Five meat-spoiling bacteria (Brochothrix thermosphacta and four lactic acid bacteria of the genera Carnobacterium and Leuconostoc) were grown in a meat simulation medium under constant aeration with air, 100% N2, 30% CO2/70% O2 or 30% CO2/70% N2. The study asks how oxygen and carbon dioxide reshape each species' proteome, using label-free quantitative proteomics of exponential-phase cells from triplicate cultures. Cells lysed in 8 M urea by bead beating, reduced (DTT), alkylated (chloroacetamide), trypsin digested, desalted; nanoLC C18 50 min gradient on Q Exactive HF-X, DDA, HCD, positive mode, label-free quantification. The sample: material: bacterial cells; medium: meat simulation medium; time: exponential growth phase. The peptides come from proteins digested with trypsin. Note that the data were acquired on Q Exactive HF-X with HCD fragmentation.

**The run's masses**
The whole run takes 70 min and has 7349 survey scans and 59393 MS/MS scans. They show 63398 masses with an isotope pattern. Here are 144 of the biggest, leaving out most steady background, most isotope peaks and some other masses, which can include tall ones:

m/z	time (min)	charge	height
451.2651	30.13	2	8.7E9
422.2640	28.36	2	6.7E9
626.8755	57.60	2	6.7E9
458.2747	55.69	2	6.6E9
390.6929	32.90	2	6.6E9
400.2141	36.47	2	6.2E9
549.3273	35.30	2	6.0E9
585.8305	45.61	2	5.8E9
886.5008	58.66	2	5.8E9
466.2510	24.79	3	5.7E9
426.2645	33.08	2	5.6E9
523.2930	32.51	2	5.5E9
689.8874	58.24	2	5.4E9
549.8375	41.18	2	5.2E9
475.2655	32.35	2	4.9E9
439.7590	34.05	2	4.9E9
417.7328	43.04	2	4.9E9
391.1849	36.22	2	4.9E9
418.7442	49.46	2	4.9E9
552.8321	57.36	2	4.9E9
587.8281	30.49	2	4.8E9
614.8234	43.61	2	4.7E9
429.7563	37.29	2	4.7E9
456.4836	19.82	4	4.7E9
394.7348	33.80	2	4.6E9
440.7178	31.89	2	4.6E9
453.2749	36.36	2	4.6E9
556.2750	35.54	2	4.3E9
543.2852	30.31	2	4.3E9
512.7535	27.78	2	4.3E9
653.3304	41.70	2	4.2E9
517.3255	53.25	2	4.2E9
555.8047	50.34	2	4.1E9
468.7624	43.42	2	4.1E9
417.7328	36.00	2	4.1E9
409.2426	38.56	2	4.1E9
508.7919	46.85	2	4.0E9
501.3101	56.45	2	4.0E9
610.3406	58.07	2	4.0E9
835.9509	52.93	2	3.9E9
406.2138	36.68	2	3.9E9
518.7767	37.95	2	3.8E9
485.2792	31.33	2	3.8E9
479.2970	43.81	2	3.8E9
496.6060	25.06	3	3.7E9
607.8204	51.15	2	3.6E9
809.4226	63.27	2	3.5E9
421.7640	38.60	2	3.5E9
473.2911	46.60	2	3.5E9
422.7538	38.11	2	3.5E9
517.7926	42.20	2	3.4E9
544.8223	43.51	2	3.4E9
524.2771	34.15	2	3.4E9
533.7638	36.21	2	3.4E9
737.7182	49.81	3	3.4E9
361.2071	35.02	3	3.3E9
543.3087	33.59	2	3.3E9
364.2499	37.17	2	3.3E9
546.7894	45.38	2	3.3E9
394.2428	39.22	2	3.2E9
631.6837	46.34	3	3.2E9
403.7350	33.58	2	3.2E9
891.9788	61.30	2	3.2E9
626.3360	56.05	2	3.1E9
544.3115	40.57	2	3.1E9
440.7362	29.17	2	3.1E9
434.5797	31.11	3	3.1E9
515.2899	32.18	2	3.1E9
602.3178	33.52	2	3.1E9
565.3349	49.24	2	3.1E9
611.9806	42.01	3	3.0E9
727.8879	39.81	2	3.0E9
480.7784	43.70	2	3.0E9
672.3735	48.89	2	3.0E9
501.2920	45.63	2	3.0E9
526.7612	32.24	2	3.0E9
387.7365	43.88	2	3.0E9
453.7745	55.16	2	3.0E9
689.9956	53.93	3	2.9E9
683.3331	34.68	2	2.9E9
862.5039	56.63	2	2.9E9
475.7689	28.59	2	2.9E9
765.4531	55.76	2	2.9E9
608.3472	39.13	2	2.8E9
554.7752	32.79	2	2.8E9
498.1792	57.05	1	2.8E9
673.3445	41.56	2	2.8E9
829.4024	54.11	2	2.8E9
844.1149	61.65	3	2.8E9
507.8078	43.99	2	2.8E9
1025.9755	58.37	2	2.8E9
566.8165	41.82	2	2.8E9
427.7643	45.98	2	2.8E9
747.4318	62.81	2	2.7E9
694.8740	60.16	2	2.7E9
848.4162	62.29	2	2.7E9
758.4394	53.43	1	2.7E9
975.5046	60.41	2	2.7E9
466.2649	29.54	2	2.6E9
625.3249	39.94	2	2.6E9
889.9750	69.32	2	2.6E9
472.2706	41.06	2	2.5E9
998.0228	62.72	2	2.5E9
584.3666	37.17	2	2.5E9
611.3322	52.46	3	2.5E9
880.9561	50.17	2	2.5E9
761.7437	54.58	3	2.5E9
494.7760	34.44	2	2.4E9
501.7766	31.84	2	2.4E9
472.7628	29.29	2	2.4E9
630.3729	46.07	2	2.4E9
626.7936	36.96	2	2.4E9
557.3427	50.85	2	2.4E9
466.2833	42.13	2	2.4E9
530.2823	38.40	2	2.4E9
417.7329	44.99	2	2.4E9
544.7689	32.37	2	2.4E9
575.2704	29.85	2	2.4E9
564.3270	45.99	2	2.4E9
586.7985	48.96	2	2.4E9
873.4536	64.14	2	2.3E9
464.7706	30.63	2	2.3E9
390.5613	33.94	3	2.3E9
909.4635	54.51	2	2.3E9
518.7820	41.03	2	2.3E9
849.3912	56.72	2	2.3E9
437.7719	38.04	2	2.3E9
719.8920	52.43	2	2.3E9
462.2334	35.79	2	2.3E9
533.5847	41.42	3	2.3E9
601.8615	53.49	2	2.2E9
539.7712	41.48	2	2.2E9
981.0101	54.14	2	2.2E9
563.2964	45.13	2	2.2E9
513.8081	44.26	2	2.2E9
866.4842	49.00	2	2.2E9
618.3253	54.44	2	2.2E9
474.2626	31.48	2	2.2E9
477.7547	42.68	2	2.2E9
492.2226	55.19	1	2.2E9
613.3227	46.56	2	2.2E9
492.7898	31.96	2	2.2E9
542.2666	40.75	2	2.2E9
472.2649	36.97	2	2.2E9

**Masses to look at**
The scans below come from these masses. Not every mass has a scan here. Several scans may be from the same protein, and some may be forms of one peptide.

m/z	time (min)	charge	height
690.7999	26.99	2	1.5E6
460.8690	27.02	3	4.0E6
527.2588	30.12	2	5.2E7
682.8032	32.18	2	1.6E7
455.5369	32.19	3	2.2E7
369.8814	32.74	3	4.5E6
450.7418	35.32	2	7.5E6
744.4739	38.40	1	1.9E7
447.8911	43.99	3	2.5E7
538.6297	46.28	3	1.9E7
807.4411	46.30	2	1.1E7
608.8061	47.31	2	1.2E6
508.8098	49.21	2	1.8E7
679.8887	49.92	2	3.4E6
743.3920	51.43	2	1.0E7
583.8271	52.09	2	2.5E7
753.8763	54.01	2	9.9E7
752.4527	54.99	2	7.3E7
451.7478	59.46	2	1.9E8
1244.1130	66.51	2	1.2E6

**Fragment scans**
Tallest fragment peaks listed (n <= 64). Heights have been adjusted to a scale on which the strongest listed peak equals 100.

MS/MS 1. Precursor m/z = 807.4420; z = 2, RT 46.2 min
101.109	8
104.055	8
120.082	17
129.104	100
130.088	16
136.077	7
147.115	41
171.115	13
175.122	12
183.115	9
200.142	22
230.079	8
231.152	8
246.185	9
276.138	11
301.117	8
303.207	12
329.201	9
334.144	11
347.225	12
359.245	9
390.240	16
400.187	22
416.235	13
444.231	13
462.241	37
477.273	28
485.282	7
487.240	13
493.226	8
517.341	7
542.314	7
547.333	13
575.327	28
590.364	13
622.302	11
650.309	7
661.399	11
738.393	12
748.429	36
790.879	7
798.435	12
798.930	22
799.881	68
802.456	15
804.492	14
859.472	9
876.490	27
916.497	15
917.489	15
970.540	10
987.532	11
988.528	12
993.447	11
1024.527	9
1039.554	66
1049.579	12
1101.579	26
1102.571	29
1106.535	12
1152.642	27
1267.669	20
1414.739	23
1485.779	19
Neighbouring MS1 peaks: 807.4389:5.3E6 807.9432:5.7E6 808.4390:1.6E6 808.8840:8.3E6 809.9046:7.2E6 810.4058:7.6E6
Proposed sequence: KAFDIYQSALSSGVK (0.99)
Source protein: Glucosamine-6-phosphate deaminase (nagB, A0A9Q3SZ62)
Fragment ions: 147.115 is y1; 246.185 is y2; 303.207 is y3; 390.240 is y4; 477.273 is y5; 590.364 is y6; 661.399 is y7; 748.429 is y8; 876.490 is y9; 1039.554 is y10; 1152.642 is y11; 1267.669 is y12; 1414.739 is y13; 1485.779 is y14; 200.142 is b2; 462.241 is b4; 575.327 is b5; 738.393 is b6; 1024.527 is b9; 129.104 is y1-H2O; 130.088 is y1-NH3; 183.115 is b2-NH3; 329.201 is b3-H2O; 444.231 is b4-H2O; 101.109 is a1; 547.333 is a5; 798.435 is prec-H2O 2+; 798.930 is prec-NH3 2+; 334.144 is internal AFD; 120.082 is imm(F); 136.077 is imm(Y)

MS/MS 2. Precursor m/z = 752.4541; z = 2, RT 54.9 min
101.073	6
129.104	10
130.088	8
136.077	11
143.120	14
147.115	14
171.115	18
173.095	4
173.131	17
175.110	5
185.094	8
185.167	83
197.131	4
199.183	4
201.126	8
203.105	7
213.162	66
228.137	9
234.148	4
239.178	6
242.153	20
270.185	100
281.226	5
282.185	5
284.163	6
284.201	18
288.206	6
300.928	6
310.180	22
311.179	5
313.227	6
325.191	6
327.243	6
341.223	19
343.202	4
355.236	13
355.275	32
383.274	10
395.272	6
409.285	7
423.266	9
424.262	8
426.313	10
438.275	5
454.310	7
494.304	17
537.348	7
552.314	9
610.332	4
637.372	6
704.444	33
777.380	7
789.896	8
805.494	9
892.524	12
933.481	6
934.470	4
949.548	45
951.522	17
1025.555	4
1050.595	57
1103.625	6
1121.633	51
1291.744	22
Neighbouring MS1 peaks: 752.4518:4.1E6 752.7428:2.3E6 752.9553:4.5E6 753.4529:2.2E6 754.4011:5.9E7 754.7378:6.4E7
Proposed sequence: VLGLATGSTPIALYK (0.99)
Source protein: Glucosamine-6-phosphate deaminase (nagB, A0A9Q3SZ62)
Fragment ions: 147.115 is y1; 310.180 is y2; 423.266 is y3; 494.304 is y4; 704.444 is y6; 805.494 is y7; 892.524 is y8; 949.548 is y9; 1050.595 is y10; 1121.633 is y11; 1291.744 is y13; 213.162 is b2; 270.185 is b3; 383.274 is b4; 454.310 is b5; 129.104 is y1-H2O; 130.088 is y1-NH3; 1103.625 is y11-H2O; 552.314 is y11-H2O 2+; 637.372 is y13-H2O 2+; 537.348 is b6-H2O; 185.167 is a2; 355.275 is a4; 426.313 is a5; 143.120 is internal LG-CO; 171.115 is internal LG; 173.095 is internal AT; 242.153 is internal GLA; 282.185 is internal PIA; 284.201 is internal LGL; 343.202 is internal GLAT; 355.236 is internal LGLA; 395.272 is internal PIAL; 136.077 is imm(Y)

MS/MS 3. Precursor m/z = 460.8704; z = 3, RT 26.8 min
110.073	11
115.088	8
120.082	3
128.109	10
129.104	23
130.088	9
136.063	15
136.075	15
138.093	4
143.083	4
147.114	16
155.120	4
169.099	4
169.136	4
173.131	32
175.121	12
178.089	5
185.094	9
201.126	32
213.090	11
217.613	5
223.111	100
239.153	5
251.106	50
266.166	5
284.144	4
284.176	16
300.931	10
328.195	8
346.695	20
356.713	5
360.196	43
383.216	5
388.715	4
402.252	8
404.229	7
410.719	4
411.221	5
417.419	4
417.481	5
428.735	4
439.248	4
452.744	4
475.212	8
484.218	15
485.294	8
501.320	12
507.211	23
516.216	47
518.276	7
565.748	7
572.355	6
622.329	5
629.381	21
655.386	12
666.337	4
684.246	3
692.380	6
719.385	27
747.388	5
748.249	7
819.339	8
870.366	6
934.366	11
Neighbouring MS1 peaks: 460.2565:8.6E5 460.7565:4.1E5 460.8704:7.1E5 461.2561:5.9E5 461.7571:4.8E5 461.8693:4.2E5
Proposed sequence: SYVPDGM(+15.99)SEDHK (0.99)
Source protein: Glucosamine-6-phosphate deaminase (nagB, A0A9Q3SZ62)
Fragment ions: 147.114 is y1; 284.176 is y2; 819.339 is y7; 934.366 is y8; 516.216 is y9 2+; 565.748 is y10 2+; 251.106 is b2; 129.104 is y1-H2O; 130.088 is y1-NH3; 266.166 is y2-H2O; 870.366 is y8-CH4SO; 484.218 is y9-CH4SO 2+; 507.211 is y9-H2O 2+; 223.111 is a2; 360.196 is internal YVP; 110.073 is imm(H); 136.075 is imm(Y)

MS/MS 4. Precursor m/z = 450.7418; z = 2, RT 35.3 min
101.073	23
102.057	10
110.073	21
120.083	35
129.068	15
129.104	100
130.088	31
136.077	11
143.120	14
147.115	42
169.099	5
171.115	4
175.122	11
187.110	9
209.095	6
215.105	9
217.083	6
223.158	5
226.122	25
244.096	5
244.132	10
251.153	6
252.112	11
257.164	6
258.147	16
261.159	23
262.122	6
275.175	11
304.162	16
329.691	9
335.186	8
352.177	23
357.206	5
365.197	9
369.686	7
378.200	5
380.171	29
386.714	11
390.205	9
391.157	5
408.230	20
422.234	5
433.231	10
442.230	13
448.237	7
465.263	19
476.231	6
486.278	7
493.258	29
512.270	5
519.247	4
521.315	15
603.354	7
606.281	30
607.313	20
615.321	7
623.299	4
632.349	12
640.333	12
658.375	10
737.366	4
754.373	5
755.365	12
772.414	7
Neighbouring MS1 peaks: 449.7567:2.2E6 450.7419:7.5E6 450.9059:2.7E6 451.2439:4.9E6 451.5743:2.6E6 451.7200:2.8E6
Proposed sequence: NQHLFNK (0.98)
Source protein: Glucosamine-6-phosphate deaminase (nagB, A0A9Q3SZ62)
Fragment ions: 147.115 is y1; 261.159 is y2; 408.230 is y3; 521.315 is y4; 658.375 is y5; 329.691 is y5 2+; 380.171 is b3; 493.258 is b4; 640.333 is b5; 754.373 is b6; 129.104 is y1-H2O; 130.088 is y1-NH3; 244.132 is y2-NH3; 476.231 is b4-NH3; 623.299 is b5-NH3; 352.177 is a3; 465.263 is a4; 442.230 is prec-NH3 2+; 512.270 is internal HLFN; 101.073 is imm(Q); 110.073 is imm(H); 120.083 is imm(F)

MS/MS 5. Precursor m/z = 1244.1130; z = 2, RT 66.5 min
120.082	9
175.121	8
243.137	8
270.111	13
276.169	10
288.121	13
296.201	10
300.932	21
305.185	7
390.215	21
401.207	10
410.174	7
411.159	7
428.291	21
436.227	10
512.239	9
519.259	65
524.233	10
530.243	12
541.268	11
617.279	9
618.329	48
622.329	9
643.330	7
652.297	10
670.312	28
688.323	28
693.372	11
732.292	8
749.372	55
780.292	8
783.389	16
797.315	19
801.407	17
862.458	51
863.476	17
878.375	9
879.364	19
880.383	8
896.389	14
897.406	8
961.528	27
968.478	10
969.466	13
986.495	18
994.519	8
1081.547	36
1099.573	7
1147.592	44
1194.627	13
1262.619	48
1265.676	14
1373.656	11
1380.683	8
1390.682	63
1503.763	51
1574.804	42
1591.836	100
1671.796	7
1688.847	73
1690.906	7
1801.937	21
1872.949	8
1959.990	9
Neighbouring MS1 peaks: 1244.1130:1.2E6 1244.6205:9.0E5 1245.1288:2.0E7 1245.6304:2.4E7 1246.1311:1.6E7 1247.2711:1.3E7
Proposed sequence: FFDNSADVPTQAISMGIASVMSAK (0.99)
Source protein: Glucosamine-6-phosphate deaminase (nagB, A0A9Q3SZ62)
Fragment ions: 305.185 is y3; 436.227 is y4; 622.329 is y6; 693.372 is y7; 863.476 is y9; 994.519 is y10; 1081.547 is y11; 1194.627 is y12; 1265.676 is y13; 1591.836 is y16; 1690.906 is y17; 410.174 is b3; 797.315 is b7; 896.389 is b8; 1574.804 is y16-NH3; 780.292 is b7-NH3; 878.375 is b8-H2O; 879.364 is b8-NH3; 120.082 is imm(F)

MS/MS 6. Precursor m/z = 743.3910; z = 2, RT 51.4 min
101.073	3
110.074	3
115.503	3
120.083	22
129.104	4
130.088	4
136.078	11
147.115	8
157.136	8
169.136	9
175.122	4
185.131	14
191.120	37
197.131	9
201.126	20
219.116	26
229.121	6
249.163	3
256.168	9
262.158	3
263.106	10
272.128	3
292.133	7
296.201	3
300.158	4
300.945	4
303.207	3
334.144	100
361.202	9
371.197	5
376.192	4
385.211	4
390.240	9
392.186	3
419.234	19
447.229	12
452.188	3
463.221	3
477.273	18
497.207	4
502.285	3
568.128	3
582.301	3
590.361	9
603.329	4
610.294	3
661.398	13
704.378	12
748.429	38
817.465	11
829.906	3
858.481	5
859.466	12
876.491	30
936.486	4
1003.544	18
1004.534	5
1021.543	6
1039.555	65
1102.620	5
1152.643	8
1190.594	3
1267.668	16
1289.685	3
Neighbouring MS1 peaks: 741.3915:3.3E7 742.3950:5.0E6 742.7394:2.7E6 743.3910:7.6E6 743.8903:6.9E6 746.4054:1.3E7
Against scan 1, the neutral mass is about 128.10 Da lighter. The peaks in common include that scan's y5, y6, y7, y8, y9, y10, y11 and y12. Moved by the same mass: that scan's b4 to 334.144 (b3 here), b5 to 447.229 (b4 here), b6 to 610.294 (b5 here).
Proposed sequence: AFDIYQSALSSGVK (0.99)
Source protein: Glucosamine-6-phosphate deaminase (nagB, A0A9Q3SZ62)
Fragment ions: 147.115 is y1; 303.207 is y3; 390.240 is y4; 477.273 is y5; 590.361 is y6; 661.398 is y7; 748.429 is y8; 876.491 is y9; 1039.555 is y10; 1152.643 is y11; 1267.668 is y12; 219.116 is b2; 334.144 is b3; 447.229 is b4; 610.294 is b5; 129.104 is y1-H2O; 130.088 is y1-NH3; 858.481 is y9-H2O; 859.466 is y9-NH3; 1021.543 is y10-H2O; 191.120 is a2; 419.234 is a4; 582.301 is a5; 201.126 is internal LS; 229.121 is internal DI; 263.106 is internal FD; 292.133 is internal YQ; 376.192 is internal FDI; 392.186 is internal DIY; 101.073 is imm(Q); 120.083 is imm(F); 136.078 is imm(Y)
Probable co-eluting peptide: IAAEVWLTTGAQAR (2+), giving 175.122 is y1; 185.131 is b2; 256.168 is b3; 385.211 is b4; 603.329 is y6; 704.378 is y7; 817.465 is y8; 1003.544 is y9; 1102.620 is y10

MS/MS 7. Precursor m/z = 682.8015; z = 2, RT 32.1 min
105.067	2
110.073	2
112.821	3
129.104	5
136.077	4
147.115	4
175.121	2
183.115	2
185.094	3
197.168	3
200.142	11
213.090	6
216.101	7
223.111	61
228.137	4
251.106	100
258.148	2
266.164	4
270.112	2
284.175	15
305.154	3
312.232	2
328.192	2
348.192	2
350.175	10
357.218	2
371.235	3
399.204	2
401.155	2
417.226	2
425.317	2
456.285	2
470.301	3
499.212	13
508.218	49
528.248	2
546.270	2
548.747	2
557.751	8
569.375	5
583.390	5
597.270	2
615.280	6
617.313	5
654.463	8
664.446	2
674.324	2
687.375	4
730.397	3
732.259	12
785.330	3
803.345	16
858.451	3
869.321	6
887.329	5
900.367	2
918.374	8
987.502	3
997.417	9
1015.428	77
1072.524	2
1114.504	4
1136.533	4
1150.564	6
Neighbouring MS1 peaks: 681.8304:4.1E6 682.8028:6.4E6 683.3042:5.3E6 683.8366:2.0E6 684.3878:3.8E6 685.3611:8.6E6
Relative to scan 3, this peptide measures about 16.00 Da lighter. The peaks in common include scan 3's b2, y1 and y2. Moved by the same mass, divided by the ion's charge: scan 3's y7 to 803.345, y8 to 918.374, y9 2+ to 508.218, y10 2+ to 557.751.
Proposed sequence: SYVPDGMSEDHK (0.99)
Source protein: Glucosamine-6-phosphate deaminase (nagB, A0A9Q3SZ62)
Fragment ions: 147.115 is y1; 284.175 is y2; 399.204 is y3; 528.248 is y4; 615.280 is y5; 803.345 is y7; 918.374 is y8; 1015.428 is y9; 508.218 is y9 2+; 1114.504 is y10; 557.751 is y10 2+; 251.106 is b2; 350.175 is b3; 129.104 is y1-H2O; 266.164 is y2-H2O; 597.270 is y5-H2O; 785.330 is y7-H2O; 900.367 is y8-H2O; 997.417 is y9-H2O; 499.212 is y9-H2O 2+; 548.747 is y10-H2O 2+; 223.111 is a2; 185.094 is internal PD-CO; 213.090 is internal PD; 270.112 is internal PDG; 401.155 is internal PDGM; 110.073 is imm(H); 136.077 is imm(Y)

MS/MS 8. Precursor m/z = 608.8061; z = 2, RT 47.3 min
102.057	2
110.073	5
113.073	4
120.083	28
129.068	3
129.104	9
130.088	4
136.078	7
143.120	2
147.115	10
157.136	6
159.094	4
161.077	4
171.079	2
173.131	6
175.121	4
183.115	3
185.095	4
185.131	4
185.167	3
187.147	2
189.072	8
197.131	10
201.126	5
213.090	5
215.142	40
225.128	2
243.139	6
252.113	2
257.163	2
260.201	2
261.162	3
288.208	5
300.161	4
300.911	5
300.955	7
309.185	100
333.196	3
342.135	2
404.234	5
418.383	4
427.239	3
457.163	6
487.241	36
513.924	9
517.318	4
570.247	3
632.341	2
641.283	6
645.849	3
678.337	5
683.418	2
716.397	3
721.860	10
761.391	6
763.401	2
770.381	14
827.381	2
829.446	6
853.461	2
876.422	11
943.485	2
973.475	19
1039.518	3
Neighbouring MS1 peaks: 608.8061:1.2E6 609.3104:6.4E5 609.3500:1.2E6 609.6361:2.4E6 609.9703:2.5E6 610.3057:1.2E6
Proposed sequence: no confident match

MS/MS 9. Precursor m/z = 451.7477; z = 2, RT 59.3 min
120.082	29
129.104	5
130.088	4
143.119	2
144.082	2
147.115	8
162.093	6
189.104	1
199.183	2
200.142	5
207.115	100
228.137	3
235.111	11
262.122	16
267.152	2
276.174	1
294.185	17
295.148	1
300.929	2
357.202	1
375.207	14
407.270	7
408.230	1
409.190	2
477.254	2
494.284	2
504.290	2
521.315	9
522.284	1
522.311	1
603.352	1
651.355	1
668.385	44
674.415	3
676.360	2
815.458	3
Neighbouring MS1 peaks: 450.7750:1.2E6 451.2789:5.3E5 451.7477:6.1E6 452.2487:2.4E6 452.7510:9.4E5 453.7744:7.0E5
Proposed sequence: SFFNLFK (0.99)
Source protein: GTP-binding protein (C122C_1043, A0A9Q3XT11)
Fragment ions: 147.115 is y1; 294.185 is y2; 407.270 is y3; 521.315 is y4; 668.385 is y5; 815.458 is y6; 408.230 is y6 2+; 235.111 is b2; 129.104 is y1-H2O; 130.088 is y1-NH3; 276.174 is y2-H2O; 504.290 is y4-NH3; 651.355 is y5-NH3; 207.115 is a2; 200.142 is internal NL-CO; 228.137 is internal NL; 262.122 is internal FN; 267.152 is internal FF-CO; 295.148 is internal FF; 375.207 is internal FNL; 409.190 is internal FFN; 120.082 is imm(F)

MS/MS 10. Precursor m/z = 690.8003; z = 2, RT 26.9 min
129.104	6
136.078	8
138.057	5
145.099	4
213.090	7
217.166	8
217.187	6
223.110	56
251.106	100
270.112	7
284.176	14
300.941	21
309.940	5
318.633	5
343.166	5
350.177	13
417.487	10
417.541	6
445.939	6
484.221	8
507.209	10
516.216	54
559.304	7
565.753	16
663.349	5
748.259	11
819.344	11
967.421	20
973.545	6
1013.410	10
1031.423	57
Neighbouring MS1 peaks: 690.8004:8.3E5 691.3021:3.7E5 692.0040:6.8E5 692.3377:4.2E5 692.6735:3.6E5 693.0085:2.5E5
The same neutral mass as scan 3, at another charge and at about the same time. The peaks in common include scan 3's b2, y2, y7, y9 2+ and y10 2+.
Proposed sequence: SYVPDGM(+15.99)SEDHK (0.90)
Source protein: Glucosamine-6-phosphate deaminase (nagB, A0A9Q3SZ62)
Fragment ions: 284.176 is y2; 819.344 is y7; 1031.423 is y9; 516.216 is y9 2+; 565.753 is y10 2+; 251.106 is b2; 350.177 is b3; 129.104 is y1-H2O; 967.421 is y9-CH4SO; 1013.410 is y9-H2O; 507.209 is y9-H2O 2+; 223.110 is a2; 213.090 is internal PD; 270.112 is internal PDG; 136.078 is imm(Y)

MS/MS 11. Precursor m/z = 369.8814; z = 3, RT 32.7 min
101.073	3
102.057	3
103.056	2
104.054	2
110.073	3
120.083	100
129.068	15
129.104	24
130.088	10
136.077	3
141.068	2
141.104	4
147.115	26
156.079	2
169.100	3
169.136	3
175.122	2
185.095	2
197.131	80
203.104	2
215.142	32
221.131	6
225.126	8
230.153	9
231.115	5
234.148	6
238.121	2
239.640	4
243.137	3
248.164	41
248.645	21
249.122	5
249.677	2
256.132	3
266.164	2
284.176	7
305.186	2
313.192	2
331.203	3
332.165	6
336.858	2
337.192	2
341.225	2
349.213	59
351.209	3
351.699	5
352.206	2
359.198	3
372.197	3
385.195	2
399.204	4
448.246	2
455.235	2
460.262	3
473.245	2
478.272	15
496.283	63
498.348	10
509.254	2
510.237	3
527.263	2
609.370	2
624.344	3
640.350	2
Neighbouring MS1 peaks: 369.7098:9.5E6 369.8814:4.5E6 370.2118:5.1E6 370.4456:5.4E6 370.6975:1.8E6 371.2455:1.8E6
Proposed sequence: VPASILQN(+0.98)HK (0.99)
Source protein: Glucosamine-6-phosphate deaminase (nagB, A0A9Q3SZ62)
Fragment ions: 147.115 is y1; 284.176 is y2; 399.204 is y3; 527.263 is y4; 640.350 is y5; 336.858 is y9 3+; 197.131 is b2; 129.104 is y1-H2O; 130.088 is y1-NH3; 266.164 is y2-H2O; 509.254 is y4-H2O; 510.237 is y4-NH3; 337.192 is b4-H2O; 169.136 is a2; 238.121 is internal PAS-H2O; 256.132 is internal PAS; 101.073 is imm(Q); 110.073 is imm(H)

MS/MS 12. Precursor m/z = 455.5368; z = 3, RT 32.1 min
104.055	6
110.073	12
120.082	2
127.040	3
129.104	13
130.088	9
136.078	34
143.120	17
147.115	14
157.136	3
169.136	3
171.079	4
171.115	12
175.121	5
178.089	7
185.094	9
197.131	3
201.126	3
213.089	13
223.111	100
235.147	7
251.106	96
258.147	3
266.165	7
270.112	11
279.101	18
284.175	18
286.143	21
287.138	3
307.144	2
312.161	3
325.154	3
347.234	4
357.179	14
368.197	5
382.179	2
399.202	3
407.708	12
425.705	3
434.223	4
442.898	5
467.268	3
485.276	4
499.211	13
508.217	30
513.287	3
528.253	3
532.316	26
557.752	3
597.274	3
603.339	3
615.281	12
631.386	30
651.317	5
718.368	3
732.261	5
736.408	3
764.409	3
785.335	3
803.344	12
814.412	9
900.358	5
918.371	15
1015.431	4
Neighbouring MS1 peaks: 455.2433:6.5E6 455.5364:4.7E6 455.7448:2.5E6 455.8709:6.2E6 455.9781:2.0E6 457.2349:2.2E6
Same neutral mass as scan 7, at another charge and at about the same time. Shared peaks include that scan's y3, y4, y5, y7, y8, y9, y9 2+ and y10 2+.
Proposed sequence: SYVPDGMSEDHK (0.99)
Source protein: Glucosamine-6-phosphate deaminase (nagB, A0A9Q3SZ62)
Fragment ions: 147.115 is y1; 284.175 is y2; 399.202 is y3; 528.253 is y4; 615.281 is y5; 803.344 is y7; 918.371 is y8; 1015.431 is y9; 508.217 is y9 2+; 557.752 is y10 2+; 251.106 is b2; 129.104 is y1-H2O; 130.088 is y1-NH3; 266.165 is y2-H2O; 382.179 is y3-NH3; 597.274 is y5-H2O; 785.335 is y7-H2O; 900.358 is y8-H2O; 499.211 is y9-H2O 2+; 223.111 is a2; 169.136 is internal VP-CO; 185.094 is internal PD-CO; 197.131 is internal VP; 213.089 is internal PD; 270.112 is internal PDG; 312.161 is internal VPD; 104.055 is imm(M); 110.073 is imm(H); 136.078 is imm(Y)

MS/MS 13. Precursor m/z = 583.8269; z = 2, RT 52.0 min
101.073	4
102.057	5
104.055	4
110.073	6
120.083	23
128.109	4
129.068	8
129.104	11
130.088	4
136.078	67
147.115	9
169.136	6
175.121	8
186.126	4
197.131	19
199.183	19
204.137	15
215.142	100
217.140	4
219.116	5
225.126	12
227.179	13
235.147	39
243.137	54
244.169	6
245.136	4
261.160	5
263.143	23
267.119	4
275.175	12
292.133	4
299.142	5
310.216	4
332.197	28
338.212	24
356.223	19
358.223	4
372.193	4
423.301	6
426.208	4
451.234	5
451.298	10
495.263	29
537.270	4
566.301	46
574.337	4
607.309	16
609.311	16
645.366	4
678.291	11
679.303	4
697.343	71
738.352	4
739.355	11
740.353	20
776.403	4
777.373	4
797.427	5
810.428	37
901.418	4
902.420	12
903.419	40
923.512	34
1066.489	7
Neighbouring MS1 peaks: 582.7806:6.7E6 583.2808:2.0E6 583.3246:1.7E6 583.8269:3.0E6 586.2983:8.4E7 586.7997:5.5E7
Proposed sequence: EILLMAYGAGK isolated at M+1 (0.99)
Source protein: Glucosamine-6-phosphate deaminase (nagB, A0A9Q3SZ62)
Fragment ions: 147.115 is y1; 204.137 is y2; 275.175 is y3; 332.197 is y4; 495.263 is y5; 566.301 is y6; 697.343 is y7; 810.428 is y8; 923.512 is y9; 243.137 is b2; 356.223 is b3; 129.104 is y1-H2O; 130.088 is y1-NH3; 186.126 is y2-H2O; 225.126 is b2-H2O; 338.212 is b3-H2O; 451.298 is b4-H2O; 102.057 is a1; 215.142 is a2; 101.073 is internal GA-CO; 129.068 is internal GA; 199.183 is internal IL-CO; 217.140 is internal LM-CO; 227.179 is internal IL; 245.136 is internal LM; 292.133 is internal AYG; 358.223 is internal LLM; 104.055 is imm(M); 136.078 is imm(Y)

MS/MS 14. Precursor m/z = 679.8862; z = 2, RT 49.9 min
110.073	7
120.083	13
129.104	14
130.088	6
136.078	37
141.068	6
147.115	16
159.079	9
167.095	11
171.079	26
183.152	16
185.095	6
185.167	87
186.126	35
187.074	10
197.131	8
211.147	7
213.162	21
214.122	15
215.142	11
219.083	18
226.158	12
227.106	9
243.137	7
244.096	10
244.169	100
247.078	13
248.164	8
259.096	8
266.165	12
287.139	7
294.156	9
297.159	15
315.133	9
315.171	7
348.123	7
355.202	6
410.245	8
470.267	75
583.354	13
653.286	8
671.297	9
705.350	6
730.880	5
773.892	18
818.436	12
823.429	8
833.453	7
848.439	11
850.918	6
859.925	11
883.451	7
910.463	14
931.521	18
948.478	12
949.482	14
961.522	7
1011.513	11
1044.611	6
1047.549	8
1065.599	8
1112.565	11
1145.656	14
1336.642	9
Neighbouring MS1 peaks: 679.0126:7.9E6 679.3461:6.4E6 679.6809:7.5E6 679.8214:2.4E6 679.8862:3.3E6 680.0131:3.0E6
Proposed sequence: NVTIIIDEAAATK (0.99)
Source protein: Glucosamine-6-phosphate deaminase (nagB, A0A9Q3SZ62)
Fragment ions: 147.115 is y1; 248.164 is y2; 705.350 is y7; 818.436 is y8; 931.521 is y9; 1044.611 is y10; 1145.656 is y11; 214.122 is b2; 315.171 is b3; 129.104 is y1-H2O; 130.088 is y1-NH3; 297.159 is b3-H2O; 410.245 is b4-H2O; 186.126 is a2

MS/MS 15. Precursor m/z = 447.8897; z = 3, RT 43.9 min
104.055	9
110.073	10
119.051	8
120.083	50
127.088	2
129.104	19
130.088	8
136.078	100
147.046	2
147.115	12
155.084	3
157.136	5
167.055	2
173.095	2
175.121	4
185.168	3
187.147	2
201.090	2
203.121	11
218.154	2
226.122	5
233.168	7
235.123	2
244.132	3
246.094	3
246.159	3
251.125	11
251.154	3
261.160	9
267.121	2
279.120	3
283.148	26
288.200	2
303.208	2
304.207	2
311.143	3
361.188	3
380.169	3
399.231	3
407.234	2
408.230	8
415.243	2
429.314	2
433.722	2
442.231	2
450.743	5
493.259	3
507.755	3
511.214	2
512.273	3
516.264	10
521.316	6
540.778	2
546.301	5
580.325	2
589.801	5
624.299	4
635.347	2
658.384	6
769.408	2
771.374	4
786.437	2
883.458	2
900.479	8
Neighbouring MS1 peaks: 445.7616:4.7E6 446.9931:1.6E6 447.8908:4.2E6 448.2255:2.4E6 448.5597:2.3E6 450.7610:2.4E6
Against scan 4, the neutral mass is about 441.18 Da heavier. Recurring here: that scan's y1, y2, y3 and y4.
Proposed sequence: YFMNQHLFNK (0.99)
Source protein: Glucosamine-6-phosphate deaminase (nagB, A0A9Q3SZ62)
Fragment ions: 147.115 is y1; 261.160 is y2; 408.230 is y3; 521.316 is y4; 786.437 is y6; 900.479 is y7; 450.743 is y7 2+; 516.264 is y8 2+; 589.801 is y9 2+; 311.143 is b2; 129.104 is y1-H2O; 130.088 is y1-NH3; 244.132 is y2-NH3; 769.408 is y6-NH3; 883.458 is y7-NH3; 442.231 is y7-NH3 2+; 507.755 is y8-NH3 2+; 283.148 is a2; 246.094 is internal MN; 251.125 is internal FM-CO; 251.154 is internal HL; 279.120 is internal FM; 493.259 is internal NQHL; 511.214 is internal MNQH; 104.055 is imm(M); 110.073 is imm(H); 120.083 is imm(F); 136.078 is imm(Y)

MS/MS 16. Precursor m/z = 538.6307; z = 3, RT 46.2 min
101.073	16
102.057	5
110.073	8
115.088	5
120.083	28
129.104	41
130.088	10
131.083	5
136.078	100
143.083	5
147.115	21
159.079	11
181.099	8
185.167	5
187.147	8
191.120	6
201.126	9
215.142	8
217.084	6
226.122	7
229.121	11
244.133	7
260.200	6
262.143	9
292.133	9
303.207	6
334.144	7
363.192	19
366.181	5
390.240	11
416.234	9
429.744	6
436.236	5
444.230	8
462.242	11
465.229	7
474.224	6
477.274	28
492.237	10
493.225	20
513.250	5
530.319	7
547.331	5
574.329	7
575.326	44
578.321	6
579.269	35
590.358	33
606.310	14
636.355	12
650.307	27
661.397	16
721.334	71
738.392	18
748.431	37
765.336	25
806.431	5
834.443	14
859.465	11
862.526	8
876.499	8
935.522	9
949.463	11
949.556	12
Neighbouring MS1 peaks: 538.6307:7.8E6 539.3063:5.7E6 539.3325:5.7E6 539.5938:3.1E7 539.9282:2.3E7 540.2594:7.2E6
The same neutral mass as scan 1, at another charge and at about the same time. Recurring here: scan 1's y1, y3, y4, y5, y6, y7, y8 and y9.
Proposed sequence: KAFDIYQSALSSGVK (0.99)
Source protein: Glucosamine-6-phosphate deaminase (nagB, A0A9Q3SZ62)
Fragment ions: 147.115 is y1; 303.207 is y3; 390.240 is y4; 477.274 is y5; 590.358 is y6; 661.397 is y7; 748.431 is y8; 876.499 is y9; 462.242 is b4; 575.326 is b5; 738.392 is b6; 129.104 is y1-H2O; 130.088 is y1-NH3; 859.465 is y9-NH3; 429.744 is y9-H2O 2+; 444.230 is b4-H2O; 547.331 is a5; 131.083 is internal SA-CO; 159.079 is internal SA; 201.126 is internal LS; 226.122 is internal SGV-H2O; 229.121 is internal DI; 244.133 is internal SGV; 292.133 is internal YQ; 334.144 is internal AFD; 101.073 is imm(Q); 120.083 is imm(F); 136.078 is imm(Y)
Probable co-eluting peptide: KSLLTVFNR (2+), giving 436.236 is y3; 636.355 is y5; 862.526 is y7; 949.556 is y8

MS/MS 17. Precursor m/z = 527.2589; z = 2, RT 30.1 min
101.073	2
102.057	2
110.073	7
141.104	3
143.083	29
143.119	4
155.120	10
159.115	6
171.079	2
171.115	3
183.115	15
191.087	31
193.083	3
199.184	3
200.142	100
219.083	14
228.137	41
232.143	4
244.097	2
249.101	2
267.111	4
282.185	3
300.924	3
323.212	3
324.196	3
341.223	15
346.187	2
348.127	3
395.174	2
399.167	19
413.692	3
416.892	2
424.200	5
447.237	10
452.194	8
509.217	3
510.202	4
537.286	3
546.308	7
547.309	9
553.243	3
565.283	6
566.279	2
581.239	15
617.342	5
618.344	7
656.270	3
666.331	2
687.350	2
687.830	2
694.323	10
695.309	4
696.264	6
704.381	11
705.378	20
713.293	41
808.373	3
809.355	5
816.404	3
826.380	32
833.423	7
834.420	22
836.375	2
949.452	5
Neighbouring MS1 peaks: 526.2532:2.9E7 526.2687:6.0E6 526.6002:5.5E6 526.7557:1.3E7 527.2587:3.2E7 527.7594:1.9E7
Proposed sequence: NLIGEQHEN (0.99)
Source protein: GTP-binding protein (C122C_1043, A0A9Q3XT11)
Fragment ions: 399.167 is y3; 656.270 is y5; 713.293 is y6; 826.380 is y7; 413.692 is y7 2+; 228.137 is b2; 341.223 is b3; 244.097 is y2-H2O; 509.217 is y4-H2O; 510.202 is y4-NH3; 696.264 is y6-NH3; 808.373 is y7-H2O; 809.355 is y7-NH3; 323.212 is b3-H2O; 324.196 is b3-NH3; 200.142 is a2; 143.119 is internal IG-CO; 171.115 is internal IG; 249.101 is internal HE-H2O; 267.111 is internal HE; 395.174 is internal EQH; 452.194 is internal GEQH; 101.073 is imm(Q); 102.057 is imm(E); 110.073 is imm(H)
Probable co-eluting peptide: SMESAVTNGR (2+), giving 219.083 is b2; 232.143 is y2; 346.187 is y3; 348.127 is b3; 447.237 is y4; 546.308 is y5; 617.342 is y6; 704.381 is y7; 833.423 is y8

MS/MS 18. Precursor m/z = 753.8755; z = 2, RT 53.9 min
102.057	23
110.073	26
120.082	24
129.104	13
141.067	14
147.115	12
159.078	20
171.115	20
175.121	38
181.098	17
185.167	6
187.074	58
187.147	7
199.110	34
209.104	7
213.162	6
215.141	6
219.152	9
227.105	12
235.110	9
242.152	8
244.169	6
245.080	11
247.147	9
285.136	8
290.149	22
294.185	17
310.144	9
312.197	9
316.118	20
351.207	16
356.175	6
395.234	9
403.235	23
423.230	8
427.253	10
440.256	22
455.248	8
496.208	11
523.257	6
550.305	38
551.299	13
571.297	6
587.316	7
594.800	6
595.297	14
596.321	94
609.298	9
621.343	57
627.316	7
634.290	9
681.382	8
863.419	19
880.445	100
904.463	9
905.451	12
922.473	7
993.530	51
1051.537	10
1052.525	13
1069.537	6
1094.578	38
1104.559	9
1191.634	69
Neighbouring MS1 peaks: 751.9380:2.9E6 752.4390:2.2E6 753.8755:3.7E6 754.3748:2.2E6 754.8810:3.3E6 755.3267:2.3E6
Proposed sequence: ADEPTLQMAFIDR (0.99)
Source protein: GTP-binding protein (C122C_1043, A0A9Q3XT11)
Fragment ions: 175.121 is y1; 290.149 is y2; 403.235 is y3; 550.305 is y4; 621.343 is y5; 880.445 is y7; 993.530 is y8; 1094.578 is y9; 1191.634 is y10; 596.321 is y10 2+; 187.074 is b2; 316.118 is b3; 863.419 is y7-NH3; 587.316 is y10-H2O 2+; 496.208 is b5-H2O; 609.298 is b6-H2O; 159.078 is a2; 171.115 is internal PT-CO; 181.098 is internal PT-H2O; 187.147 is internal TL-CO; 199.110 is internal PT; 215.141 is internal TL; 227.105 is internal EP; 242.152 is internal LQ; 245.080 is internal DE; 294.185 is internal PTL-H2O; 312.197 is internal PTL; 440.256 is internal PTLQ; 571.297 is internal PTLQM; 102.057 is imm(E); 120.082 is imm(F)

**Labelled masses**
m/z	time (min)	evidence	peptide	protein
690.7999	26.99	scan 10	SYVPDGM(+15.99)SEDHK	nagB
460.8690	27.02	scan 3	SYVPDGM(+15.99)SEDHK	nagB
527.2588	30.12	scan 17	NLIGEQHEN	GTP-binding protein (A0A9Q3XT11)
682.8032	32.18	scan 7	SYVPDGMSEDHK	nagB
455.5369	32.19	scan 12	SYVPDGMSEDHK	nagB
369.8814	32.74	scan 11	VPASILQN(+0.98)HK	nagB
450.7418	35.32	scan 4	NQHLFNK	nagB
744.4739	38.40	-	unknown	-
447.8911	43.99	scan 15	YFMNQHLFNK	nagB
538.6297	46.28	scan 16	KAFDIYQSALSSGVK	nagB
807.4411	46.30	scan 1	KAFDIYQSALSSGVK	nagB
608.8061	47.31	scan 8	unknown	-
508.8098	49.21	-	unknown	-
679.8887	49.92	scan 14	NVTIIIDEAAATK	nagB
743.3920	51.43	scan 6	AFDIYQSALSSGVK	nagB
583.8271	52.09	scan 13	EILLMAYGAGK isolated at M+1	nagB
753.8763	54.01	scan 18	ADEPTLQMAFIDR	GTP-binding protein (A0A9Q3XT11)
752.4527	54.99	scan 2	VLGLATGSTPIALYK	nagB
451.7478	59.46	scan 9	SFFNLFK	GTP-binding protein (A0A9Q3XT11)
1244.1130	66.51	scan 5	FFDNSADVPTQAISMGIASVMSAK	nagB

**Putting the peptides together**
- Scans 1, 2, 3, 4, 5, 6, 7, 10, 11, 12, 13, 14, 15 and 16: 10 peptides of Glucosamine-6-phosphate deaminase (nagB, A0A9Q3SZ62). These scans cover residues 15-44, 77-86, 92-103, 160-194 and 210-232 of its 233 residues.
- Scans 9, 17 and 18: 3 peptides of GTP-binding protein (C122C_1043, A0A9Q3XT11). These scans cover residues 2-8, 63-75 and 125-133 of its 133 residues.